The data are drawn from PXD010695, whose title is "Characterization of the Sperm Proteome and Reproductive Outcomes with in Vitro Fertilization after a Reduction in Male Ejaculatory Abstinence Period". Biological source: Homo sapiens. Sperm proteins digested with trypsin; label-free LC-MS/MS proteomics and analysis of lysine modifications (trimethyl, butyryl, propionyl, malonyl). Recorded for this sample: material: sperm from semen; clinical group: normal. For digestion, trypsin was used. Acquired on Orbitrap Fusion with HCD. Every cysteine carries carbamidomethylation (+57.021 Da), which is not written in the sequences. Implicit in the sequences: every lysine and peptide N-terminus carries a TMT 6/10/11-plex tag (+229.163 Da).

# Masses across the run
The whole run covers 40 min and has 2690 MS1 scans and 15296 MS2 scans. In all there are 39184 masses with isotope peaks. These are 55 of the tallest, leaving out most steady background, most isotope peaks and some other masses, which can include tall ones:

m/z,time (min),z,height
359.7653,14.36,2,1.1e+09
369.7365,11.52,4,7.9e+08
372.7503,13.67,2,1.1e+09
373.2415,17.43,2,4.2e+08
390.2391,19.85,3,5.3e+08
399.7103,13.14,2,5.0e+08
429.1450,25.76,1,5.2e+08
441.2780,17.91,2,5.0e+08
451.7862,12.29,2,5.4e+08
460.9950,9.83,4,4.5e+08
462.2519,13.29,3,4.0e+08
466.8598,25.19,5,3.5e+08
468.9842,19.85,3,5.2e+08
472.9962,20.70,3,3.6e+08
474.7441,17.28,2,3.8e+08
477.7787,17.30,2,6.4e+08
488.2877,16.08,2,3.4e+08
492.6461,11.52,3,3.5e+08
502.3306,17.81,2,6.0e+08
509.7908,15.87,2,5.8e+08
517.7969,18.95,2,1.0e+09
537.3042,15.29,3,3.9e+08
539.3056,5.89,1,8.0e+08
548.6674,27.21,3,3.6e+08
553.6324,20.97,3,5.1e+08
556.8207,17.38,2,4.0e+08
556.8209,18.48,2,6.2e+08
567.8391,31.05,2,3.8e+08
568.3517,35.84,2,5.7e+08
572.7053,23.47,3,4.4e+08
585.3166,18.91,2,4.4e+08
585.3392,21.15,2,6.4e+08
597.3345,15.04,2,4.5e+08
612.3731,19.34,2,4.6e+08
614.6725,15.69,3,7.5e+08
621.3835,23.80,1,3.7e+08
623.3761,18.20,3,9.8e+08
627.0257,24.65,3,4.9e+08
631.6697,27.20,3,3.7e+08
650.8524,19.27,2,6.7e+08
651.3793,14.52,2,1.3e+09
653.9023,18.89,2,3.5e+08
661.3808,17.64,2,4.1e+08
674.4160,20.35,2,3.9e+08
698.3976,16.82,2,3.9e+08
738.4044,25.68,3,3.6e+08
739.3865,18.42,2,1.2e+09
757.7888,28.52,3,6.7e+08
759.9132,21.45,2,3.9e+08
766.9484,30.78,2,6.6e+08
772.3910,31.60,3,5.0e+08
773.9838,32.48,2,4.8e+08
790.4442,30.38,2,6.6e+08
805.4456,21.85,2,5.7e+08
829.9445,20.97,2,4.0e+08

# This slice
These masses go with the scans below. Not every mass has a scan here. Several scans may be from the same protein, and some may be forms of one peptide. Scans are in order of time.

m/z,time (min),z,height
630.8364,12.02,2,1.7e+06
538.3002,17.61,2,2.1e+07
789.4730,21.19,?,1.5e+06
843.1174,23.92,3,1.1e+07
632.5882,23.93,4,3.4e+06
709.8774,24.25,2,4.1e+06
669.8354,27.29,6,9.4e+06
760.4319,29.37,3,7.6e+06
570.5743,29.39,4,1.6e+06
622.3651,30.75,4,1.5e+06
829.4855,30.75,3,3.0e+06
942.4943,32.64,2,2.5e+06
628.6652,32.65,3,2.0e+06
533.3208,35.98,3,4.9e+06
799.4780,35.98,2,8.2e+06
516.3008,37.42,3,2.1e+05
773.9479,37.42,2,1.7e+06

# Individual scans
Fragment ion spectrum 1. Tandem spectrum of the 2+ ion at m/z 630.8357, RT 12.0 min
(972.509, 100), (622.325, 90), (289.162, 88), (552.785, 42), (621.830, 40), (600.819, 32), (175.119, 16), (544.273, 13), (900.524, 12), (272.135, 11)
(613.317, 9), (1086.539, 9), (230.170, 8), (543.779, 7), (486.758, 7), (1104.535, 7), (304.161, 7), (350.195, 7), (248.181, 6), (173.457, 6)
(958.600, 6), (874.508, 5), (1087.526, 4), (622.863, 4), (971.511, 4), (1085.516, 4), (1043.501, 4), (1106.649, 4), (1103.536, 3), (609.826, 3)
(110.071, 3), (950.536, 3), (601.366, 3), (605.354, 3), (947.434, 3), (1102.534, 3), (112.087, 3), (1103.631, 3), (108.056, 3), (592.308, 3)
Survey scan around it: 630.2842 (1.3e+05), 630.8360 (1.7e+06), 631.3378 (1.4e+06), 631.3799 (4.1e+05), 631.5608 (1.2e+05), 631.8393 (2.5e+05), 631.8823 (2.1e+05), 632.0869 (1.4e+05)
Fragment assignments: none made
Top hit: no reliable match

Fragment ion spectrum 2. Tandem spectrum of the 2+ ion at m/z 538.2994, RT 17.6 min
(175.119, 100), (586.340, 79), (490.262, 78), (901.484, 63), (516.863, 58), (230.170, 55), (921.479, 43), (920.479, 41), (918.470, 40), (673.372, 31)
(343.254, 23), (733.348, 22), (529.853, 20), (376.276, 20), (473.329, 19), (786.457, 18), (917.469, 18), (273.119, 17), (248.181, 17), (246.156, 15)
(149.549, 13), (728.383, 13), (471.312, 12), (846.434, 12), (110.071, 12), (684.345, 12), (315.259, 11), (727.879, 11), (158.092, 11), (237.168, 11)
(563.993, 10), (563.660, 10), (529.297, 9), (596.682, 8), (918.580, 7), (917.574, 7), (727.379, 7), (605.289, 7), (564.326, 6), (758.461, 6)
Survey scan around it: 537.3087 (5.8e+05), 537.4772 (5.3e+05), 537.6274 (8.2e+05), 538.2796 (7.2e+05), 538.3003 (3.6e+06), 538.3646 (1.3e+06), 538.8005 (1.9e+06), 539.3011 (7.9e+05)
Fragment assignments:
| m/z | ion |
|---|---|
| 175.119 | y1 +R |
| 490.262 | y4 +SLD |
| 605.289 | y5 +D |
| 733.348 | y6 +Q |
| 343.254 | b1 +I |
| 471.312 | b2 +Q |
| 586.340 | b3 +D |
| 673.372 | b4 +S |
| 786.457 | b5 +L |
| 901.484 | b6 +D |
| 158.092 | y1-NH3 |
| 273.119 | y2-NH3 |
| 315.259 | a1 |
| 758.461 | a5 |
| 529.297 | precursor-H2O²⁺ |
| 230.170 | intact tag |
Top hit: IQDSLDR - 0.70; alternatively LQDSLDR - 0.25
Mass alone cannot separate the I and L versions.
From: Cilia- and flagella- associated protein 210 (CFAP210, Q0VFZ6) (or a close relative)

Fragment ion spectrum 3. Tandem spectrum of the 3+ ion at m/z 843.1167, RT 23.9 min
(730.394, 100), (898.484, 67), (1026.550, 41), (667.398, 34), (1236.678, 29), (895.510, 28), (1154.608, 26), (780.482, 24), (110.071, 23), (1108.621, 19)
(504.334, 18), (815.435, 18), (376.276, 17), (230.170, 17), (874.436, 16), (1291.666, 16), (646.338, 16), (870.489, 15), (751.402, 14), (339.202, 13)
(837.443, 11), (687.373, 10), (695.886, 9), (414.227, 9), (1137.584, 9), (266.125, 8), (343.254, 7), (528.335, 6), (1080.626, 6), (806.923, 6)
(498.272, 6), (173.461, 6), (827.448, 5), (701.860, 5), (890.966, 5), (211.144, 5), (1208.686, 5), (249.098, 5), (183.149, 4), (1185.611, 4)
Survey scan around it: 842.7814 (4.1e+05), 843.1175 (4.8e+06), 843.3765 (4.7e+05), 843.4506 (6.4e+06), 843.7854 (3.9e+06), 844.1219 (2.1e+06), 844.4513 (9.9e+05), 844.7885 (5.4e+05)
Fragment assignments:
| m/z | ion |
|---|---|
| 376.276 | y1 +K |
| 504.334 | y2 +Q |
| 667.398 | y3 +Y |
| 780.482 | y4 +I |
| 895.510 | y5 +D |
| 1026.550 | y6 +M |
| 1154.608 | y7 +Q |
| 1291.666 | y8 +H |
| 646.338 | y8²⁺ |
| 815.435 | y11²⁺ +PLQ |
| 343.254 | b1 +L |
| 528.335 | b3 +GQ |
| 730.394 | b5 +SD |
| 827.448 | b6 +P |
| 898.484 | b7 +A |
| 1108.621 | b9 +PL |
| 1236.678 | b10 +Q |
| 687.373 | b11²⁺ +H |
| 751.402 | b12²⁺ +Q |
| 874.436 | b14²⁺ +MD |
| 1137.584 | y7-NH3 |
| 701.860 | y9-NH3²⁺ |
| 806.923 | y11-NH3²⁺ |
| 890.966 | y13-NH3²⁺ |
| 870.489 | a7 |
| 1080.626 | a9 |
| 1208.686 | a10 |
| 837.443 | precursor-NH3³⁺ |
| 183.149 | internal-PL-CO |
| 211.144 | internal-PL |
| 266.125 | internal-QH |
| 339.202 | internal-PLQ |
| 110.071 | imm(H) |
| 230.170 | intact tag |
Top hit: LGQSDPAPLQHQMDIYQK - 0.99
From: Transketolase (TKT, P29401)

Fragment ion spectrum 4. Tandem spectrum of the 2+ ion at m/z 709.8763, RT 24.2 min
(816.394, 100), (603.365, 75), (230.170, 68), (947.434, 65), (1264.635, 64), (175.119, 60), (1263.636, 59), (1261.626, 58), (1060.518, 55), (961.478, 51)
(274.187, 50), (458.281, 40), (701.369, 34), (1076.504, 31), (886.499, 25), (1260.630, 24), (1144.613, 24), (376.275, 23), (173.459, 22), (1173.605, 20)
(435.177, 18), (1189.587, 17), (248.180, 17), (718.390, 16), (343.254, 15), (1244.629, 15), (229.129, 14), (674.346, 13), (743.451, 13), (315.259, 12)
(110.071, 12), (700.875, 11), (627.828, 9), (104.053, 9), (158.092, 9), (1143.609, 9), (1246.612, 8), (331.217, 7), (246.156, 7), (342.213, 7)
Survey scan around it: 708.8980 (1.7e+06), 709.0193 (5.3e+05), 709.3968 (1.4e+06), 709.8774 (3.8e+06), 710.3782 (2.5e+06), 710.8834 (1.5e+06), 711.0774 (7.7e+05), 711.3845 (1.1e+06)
Fragment assignments:
| m/z | ion |
|---|---|
| 175.119 | y1 +R |
| 246.156 | y2 +A |
| 603.365 | y5 +MII |
| 718.390 | y6 +D |
| 961.478 | y8 +NE |
| 1076.504 | y9 +D |
| 343.254 | b1 +L |
| 458.281 | b2 +D |
| 701.369 | b4 +NE |
| 816.394 | b5 +D |
| 947.434 | b6 +M |
| 1060.518 | b7 +I |
| 1173.605 | b8 +I |
| 1244.629 | b9 +A |
| 158.092 | y1-NH3 |
| 229.129 | y2-NH3 |
| 342.213 | y3-NH3 |
| 315.259 | a1 |
| 700.875 | precursor-H2O²⁺ |
| 104.053 | imm(M) |
| 230.170 | intact tag |
Top hit: LDNEDMIIAR - 0.99
From: Cilia- and flagella- associated protein 210 (CFAP210, Q0VFZ6)

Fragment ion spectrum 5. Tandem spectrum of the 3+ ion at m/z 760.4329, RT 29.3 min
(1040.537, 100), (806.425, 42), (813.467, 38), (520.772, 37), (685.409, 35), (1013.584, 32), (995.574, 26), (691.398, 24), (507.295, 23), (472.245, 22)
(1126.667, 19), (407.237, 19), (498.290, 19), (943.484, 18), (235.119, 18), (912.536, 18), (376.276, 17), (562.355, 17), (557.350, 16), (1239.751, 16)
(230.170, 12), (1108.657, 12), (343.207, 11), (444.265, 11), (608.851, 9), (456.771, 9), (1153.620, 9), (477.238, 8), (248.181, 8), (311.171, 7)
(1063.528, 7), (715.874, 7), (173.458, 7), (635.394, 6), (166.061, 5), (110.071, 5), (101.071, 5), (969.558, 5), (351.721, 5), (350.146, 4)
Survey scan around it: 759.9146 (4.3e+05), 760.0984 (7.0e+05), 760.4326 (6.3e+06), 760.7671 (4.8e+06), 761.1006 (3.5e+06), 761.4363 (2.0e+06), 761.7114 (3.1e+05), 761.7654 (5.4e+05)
Fragment assignments:
| m/z | ion |
|---|---|
| 376.276 | y1 +K |
| 562.355 | y2 +W |
| 691.398 | y3 +E |
| 806.425 | y4 +D |
| 943.484 | y5 +H |
| 472.245 | y5²⁺ |
| 1040.537 | y6 +P |
| 520.772 | y6²⁺ |
| 1153.620 | y7 +I |
| 444.265 | b2 +VD |
| 557.350 | b3 +L |
| 685.409 | b4 +Q |
| 813.467 | b5 +Q |
| 912.536 | b6 +V |
| 1013.584 | b7 +T |
| 1126.667 | b8 +I |
| 1239.751 | b9 +I |
| 995.574 | b7-H2O |
| 1108.657 | b8-H2O |
| 235.119 | internal-PH |
| 350.146 | internal-PHD |
| 101.071 | imm(Q) |
| 110.071 | imm(H) |
| 230.170 | intact tag |
Top hit: VDLQQVTIIPHDEWK - 0.99
From: Cilia- and flagella- associated protein 210 (CFAP210, Q0VFZ6)

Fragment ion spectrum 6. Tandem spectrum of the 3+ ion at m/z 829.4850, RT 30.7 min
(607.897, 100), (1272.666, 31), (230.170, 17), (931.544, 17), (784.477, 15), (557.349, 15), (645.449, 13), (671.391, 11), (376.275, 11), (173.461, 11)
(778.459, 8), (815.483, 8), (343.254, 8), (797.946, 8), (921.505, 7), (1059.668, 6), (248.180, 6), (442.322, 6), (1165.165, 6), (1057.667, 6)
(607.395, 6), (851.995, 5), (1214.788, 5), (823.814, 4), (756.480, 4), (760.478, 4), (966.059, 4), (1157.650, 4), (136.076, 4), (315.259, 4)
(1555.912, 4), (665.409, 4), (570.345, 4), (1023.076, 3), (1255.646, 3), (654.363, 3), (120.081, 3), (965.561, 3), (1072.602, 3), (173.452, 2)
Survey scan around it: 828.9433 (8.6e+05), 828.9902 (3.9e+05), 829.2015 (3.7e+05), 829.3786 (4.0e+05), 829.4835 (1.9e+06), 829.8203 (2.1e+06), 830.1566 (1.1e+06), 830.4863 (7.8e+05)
Fragment assignments:
| m/z | ion |
|---|---|
| 376.275 | y1 +K |
| 645.449 | y4 +GLV |
| 760.478 | y5 +D |
| 1214.788 | y7 +PK |
| 607.897 | y7²⁺ |
| 665.409 | y8²⁺ +D |
| 1555.912 | y10 +PE |
| 778.459 | y10²⁺ |
| 851.995 | y11²⁺ +F |
| 965.561 | y13²⁺ +NI |
| 1023.076 | y14²⁺ +D |
| 1072.602 | y15²⁺ +V |
| 343.254 | b1 +L |
| 442.322 | b2 +V |
| 557.349 | b3 +D |
| 671.391 | b4 +N |
| 784.477 | b5 +I |
| 931.544 | b6 +F |
| 1157.650 | b8 +PE |
| 1272.666 | b9 +D |
| 921.505 | b12²⁺ +PKD |
| 654.363 | b4-NH3 |
| 1255.646 | b9-NH3 |
| 315.259 | a1 |
| 756.480 | a5 |
| 823.814 | precursor-NH3³⁺ |
| 570.345 | internal-DPK |
| 120.081 | imm(F) |
| 230.170 | intact tag |
| 966.059 | y13²⁺ isotope |
Top hit: LVDNIFPEDPKDGLVK - 0.99
From: Protein EFR3 homolog A (EFR3A, Q14156)

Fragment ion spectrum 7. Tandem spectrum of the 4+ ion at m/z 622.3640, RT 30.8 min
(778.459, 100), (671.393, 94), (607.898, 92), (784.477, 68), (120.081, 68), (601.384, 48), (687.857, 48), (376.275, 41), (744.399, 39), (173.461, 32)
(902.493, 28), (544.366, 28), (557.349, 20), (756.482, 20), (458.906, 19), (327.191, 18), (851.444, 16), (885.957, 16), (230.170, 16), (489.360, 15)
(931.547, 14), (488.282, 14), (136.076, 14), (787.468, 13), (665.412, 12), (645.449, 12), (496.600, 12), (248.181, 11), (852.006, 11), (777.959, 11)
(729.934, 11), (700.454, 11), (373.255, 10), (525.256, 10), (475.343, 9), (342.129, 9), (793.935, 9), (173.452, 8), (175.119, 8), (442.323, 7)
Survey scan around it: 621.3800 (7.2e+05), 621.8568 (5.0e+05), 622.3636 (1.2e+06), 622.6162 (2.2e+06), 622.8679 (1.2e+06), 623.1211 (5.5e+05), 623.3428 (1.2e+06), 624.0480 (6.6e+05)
Same neutral mass as scan 6, at another charge and at about the same time. Shared peaks include that scan's b4, b5, b6, y1, y4, y7²⁺, y8²⁺ and y10²⁺.
Fragment assignments:
| m/z | ion |
|---|---|
| 376.275 | y1 +K |
| 475.343 | y2 +V |
| 645.449 | y4 +GL |
| 607.898 | y7²⁺ +PKD |
| 665.412 | y8²⁺ +D |
| 729.934 | y9²⁺ +E |
| 778.459 | y10²⁺ +P |
| 442.323 | b2 +LV |
| 557.349 | b3 +D |
| 671.393 | b4 +N |
| 784.477 | b5 +I |
| 931.547 | b6 +F |
| 756.482 | a5 |
| 342.129 | internal-PED |
| 120.081 | imm(F) |
| 230.170 | intact tag |
Top hit: LVDNIFPEDPKDGLVK - 0.99
From: Protein EFR3 homolog A (EFR3A, Q14156)

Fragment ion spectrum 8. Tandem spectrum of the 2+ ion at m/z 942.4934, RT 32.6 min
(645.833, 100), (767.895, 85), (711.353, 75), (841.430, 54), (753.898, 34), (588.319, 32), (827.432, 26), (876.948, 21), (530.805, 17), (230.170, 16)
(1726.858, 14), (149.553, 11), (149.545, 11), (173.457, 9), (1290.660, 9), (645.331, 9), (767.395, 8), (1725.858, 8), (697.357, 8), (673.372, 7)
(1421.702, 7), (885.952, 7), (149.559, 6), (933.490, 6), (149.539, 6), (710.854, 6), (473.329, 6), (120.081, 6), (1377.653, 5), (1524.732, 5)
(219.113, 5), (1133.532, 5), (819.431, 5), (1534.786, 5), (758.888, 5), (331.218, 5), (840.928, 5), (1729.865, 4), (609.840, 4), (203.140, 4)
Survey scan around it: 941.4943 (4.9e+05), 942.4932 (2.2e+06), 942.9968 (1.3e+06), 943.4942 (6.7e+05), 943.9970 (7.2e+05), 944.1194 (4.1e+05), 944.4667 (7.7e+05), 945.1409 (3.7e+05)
Fragment assignments:
| m/z | ion |
|---|---|
| 203.140 | y2 +AL |
| 331.218 | b1 +T |
| 588.319 | b3 +QE |
| 1290.660 | b7 |
| 645.833 | b7²⁺ |
| 1421.702 | b8 +M |
| 711.353 | b8²⁺ |
| 1534.786 | b9 +L |
| 767.895 | b9²⁺ |
| 841.430 | b10²⁺ +F |
| 876.948 | b11²⁺ +A |
| 758.888 | b9-H2O²⁺ |
| 933.490 | precursor-H2O²⁺ |
| 219.113 | internal-FA |
| 120.081 | imm(F) |
| 230.170 | intact tag |
Top hit: TQEKDDDMLFAL - 0.99
From: Target of Myb1 membrane trafficking protein (TOM1, O60784)

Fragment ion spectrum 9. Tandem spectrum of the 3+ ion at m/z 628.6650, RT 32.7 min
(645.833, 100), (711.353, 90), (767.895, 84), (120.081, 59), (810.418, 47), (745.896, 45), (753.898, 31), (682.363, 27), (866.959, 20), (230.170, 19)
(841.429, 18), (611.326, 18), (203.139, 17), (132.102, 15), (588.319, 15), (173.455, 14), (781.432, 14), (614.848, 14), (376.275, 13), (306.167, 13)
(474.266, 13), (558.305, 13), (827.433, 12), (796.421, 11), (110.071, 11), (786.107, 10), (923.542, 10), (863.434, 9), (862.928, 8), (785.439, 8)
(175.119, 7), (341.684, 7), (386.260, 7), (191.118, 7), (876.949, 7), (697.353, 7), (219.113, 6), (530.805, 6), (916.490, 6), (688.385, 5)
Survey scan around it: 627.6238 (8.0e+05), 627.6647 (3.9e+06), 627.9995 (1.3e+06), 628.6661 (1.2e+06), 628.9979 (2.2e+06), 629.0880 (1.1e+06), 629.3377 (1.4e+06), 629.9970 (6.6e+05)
Same neutral mass as scan 8, at another charge and at about the same time. Recurring here: that scan's b3, b7²⁺, b8²⁺, b9²⁺, b10²⁺, b11²⁺ and y2.
Fragment assignments:
| m/z | ion |
|---|---|
| 132.102 | y1 +L |
| 203.139 | y2 +A |
| 588.319 | b3 +TQE |
| 530.805 | b5²⁺ +KD |
| 645.833 | b7²⁺ +DD |
| 711.353 | b8²⁺ +M |
| 767.895 | b9²⁺ +L |
| 841.429 | b10²⁺ +F |
| 876.949 | b11²⁺ +A |
| 191.118 | internal-FA-CO |
| 219.113 | internal-FA |
| 120.081 | imm(F) |
| 230.170 | intact tag |
Top hit: TQEKDDDMLFAL - 0.99
From: Target of Myb1 membrane trafficking protein (TOM1, O60784)

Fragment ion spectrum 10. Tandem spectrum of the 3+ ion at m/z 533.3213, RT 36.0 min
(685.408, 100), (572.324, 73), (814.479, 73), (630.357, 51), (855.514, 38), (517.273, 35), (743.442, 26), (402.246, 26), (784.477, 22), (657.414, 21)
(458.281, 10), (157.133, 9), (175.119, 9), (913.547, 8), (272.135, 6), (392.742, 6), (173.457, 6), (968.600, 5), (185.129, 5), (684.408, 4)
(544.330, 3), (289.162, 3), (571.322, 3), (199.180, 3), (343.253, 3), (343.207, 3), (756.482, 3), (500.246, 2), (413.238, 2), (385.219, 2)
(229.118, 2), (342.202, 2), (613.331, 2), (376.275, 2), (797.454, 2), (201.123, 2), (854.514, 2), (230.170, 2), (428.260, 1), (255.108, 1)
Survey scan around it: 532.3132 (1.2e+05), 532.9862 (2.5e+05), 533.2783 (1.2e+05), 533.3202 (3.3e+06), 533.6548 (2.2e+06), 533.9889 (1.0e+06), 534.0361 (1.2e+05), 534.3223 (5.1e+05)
Fragment assignments:
| m/z | ion |
|---|---|
| 175.119 | y1 +R |
| 289.162 | y2 +N |
| 402.246 | y3 +I |
| 517.273 | y4 +D |
| 630.357 | y5 +L |
| 743.442 | y6 +I |
| 814.479 | y7 +A |
| 913.547 | y8 +V |
| 343.253 | b1 +L |
| 458.281 | b2 +D |
| 572.324 | b3 +N |
| 685.408 | b4 +L |
| 784.477 | b5 +V |
| 855.514 | b6 +A |
| 968.600 | b7 +I |
| 272.135 | y2-NH3 |
| 385.219 | y3-NH3 |
| 500.246 | y4-NH3 |
| 613.331 | y5-NH3 |
| 797.454 | y7-NH3 |
| 544.330 | a3 |
| 657.414 | a4 |
| 756.482 | a5 |
| 157.133 | internal-AI-CO |
| 185.129 | internal-AI |
| 201.123 | internal-LD-CO |
| 229.118 | internal-LD |
| 342.202 | internal-ILD |
| 413.238 | internal-AILD |
| 230.170 | intact tag |
Top hit: LDNLVAILDINR - 0.99
From: Transketolase (TKT, P29401)

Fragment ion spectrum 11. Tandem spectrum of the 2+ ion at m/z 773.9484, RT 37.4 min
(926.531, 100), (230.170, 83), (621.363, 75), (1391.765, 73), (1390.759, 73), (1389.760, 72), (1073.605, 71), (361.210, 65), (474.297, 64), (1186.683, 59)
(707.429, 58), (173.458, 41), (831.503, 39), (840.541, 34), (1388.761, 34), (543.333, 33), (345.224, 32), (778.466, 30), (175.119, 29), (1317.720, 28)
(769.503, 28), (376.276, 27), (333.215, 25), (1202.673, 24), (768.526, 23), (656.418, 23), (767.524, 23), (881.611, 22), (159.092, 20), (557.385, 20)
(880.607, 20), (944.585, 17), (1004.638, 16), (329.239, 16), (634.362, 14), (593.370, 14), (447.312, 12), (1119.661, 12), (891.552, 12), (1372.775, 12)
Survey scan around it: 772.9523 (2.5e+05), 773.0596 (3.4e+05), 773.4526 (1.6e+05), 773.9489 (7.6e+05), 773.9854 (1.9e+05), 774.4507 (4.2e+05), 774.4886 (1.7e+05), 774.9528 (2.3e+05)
Fragment assignments:
| m/z | ion |
|---|---|
| 175.119 | y1 +R |
| 345.224 | y3 +LG |
| 926.531 | y8 |
| 1186.683 | y10 +LF |
| 361.210 | b1 +M |
| 474.297 | b2 +L |
| 621.363 | b3 +F |
| 831.503 | b5 +PL |
| 944.585 | b6 +L |
| 1202.673 | b8 +EE |
| 1372.775 | b10 +LG |
| 333.215 | a1 |
| 593.370 | a3 |
| 230.170 | intact tag |
Top hit: MLFPLLEELGR - 0.99
From: Protein disulfide-isomerase-like protein of the testis (PDILT, Q8N807)

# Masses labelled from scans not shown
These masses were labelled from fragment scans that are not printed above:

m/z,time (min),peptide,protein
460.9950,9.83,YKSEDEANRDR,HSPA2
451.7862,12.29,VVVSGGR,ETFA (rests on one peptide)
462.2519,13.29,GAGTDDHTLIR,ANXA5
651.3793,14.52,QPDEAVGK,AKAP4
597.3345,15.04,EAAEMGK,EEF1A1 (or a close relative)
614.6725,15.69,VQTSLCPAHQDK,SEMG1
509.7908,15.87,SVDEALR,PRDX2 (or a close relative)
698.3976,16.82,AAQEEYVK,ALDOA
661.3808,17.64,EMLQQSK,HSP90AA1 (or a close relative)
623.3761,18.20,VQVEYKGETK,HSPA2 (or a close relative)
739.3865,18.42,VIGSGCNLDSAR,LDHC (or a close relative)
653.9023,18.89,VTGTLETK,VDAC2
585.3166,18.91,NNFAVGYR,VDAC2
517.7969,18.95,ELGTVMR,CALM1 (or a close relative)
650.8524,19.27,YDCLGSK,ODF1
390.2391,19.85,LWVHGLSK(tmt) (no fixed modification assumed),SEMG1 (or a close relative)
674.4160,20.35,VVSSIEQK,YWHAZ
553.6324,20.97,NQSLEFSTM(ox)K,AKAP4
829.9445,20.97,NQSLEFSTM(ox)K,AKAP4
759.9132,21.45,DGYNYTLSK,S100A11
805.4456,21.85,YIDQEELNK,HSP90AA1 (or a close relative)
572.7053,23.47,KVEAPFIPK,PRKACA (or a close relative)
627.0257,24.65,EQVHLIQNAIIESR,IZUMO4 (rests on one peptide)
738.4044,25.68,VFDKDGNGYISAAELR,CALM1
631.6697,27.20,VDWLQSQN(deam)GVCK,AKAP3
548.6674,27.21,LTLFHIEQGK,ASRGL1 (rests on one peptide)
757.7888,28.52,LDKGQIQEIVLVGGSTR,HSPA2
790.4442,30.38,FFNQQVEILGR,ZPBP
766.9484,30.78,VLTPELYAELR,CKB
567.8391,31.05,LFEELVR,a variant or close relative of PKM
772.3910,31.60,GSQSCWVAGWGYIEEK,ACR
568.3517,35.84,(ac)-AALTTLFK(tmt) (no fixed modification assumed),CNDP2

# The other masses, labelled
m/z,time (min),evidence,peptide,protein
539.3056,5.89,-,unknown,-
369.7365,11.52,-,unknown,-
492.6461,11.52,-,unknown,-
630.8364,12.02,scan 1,unknown,-
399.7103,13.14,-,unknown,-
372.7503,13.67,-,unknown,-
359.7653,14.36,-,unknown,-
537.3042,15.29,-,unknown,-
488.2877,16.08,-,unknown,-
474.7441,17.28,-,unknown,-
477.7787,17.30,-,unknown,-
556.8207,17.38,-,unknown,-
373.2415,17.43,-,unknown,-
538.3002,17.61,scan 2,IQDSLDR (I or L uncertain),CFAP210 (or a close relative)
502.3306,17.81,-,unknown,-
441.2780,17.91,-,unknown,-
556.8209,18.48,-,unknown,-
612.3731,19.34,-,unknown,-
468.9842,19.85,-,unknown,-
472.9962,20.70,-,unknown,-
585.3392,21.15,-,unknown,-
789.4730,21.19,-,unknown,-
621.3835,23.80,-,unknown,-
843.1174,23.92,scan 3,LGQSDPAPLQHQMDIYQK,TKT
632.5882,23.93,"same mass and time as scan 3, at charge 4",LGQSDPAPLQHQMDIYQK,TKT
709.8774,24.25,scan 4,LDNEDMIIAR,CFAP210
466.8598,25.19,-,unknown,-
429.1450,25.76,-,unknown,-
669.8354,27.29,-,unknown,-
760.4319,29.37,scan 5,VDLQQVTIIPHDEWK,CFAP210
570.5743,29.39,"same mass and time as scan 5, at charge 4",VDLQQVTIIPHDEWK,CFAP210
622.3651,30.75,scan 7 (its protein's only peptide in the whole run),LVDNIFPEDPKDGLVK,EFR3A (rests on one peptide)
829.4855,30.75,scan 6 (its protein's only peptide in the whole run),LVDNIFPEDPKDGLVK,EFR3A (rests on one peptide)
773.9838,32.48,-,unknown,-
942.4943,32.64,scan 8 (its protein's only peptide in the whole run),TQEKDDDMLFAL,TOM1 (rests on one peptide)
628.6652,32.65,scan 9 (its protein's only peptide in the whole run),TQEKDDDMLFAL,TOM1 (rests on one peptide)
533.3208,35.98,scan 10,LDNLVAILDINR,TKT
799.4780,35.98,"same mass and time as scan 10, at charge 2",LDNLVAILDINR,TKT
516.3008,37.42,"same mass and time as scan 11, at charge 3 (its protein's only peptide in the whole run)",MLFPLLEELGR,PDILT (rests on one peptide)
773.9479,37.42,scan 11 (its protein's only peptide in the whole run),MLFPLLEELGR,PDILT (rests on one peptide)

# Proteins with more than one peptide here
- Scans 2, 4 and 5: 3 peptides of Cilia- and flagella- associated protein 210 (CFAP210, Q0VFZ6). These scans cover residues 42-56, 58-64 and 341-350 of its 552 residues. 1 of the peptides could also come from a close relative.
- Scans 3 and 10: 2 peptides of Transketolase (TKT, P29401). These scans cover residues 175-204 of its 623 residues.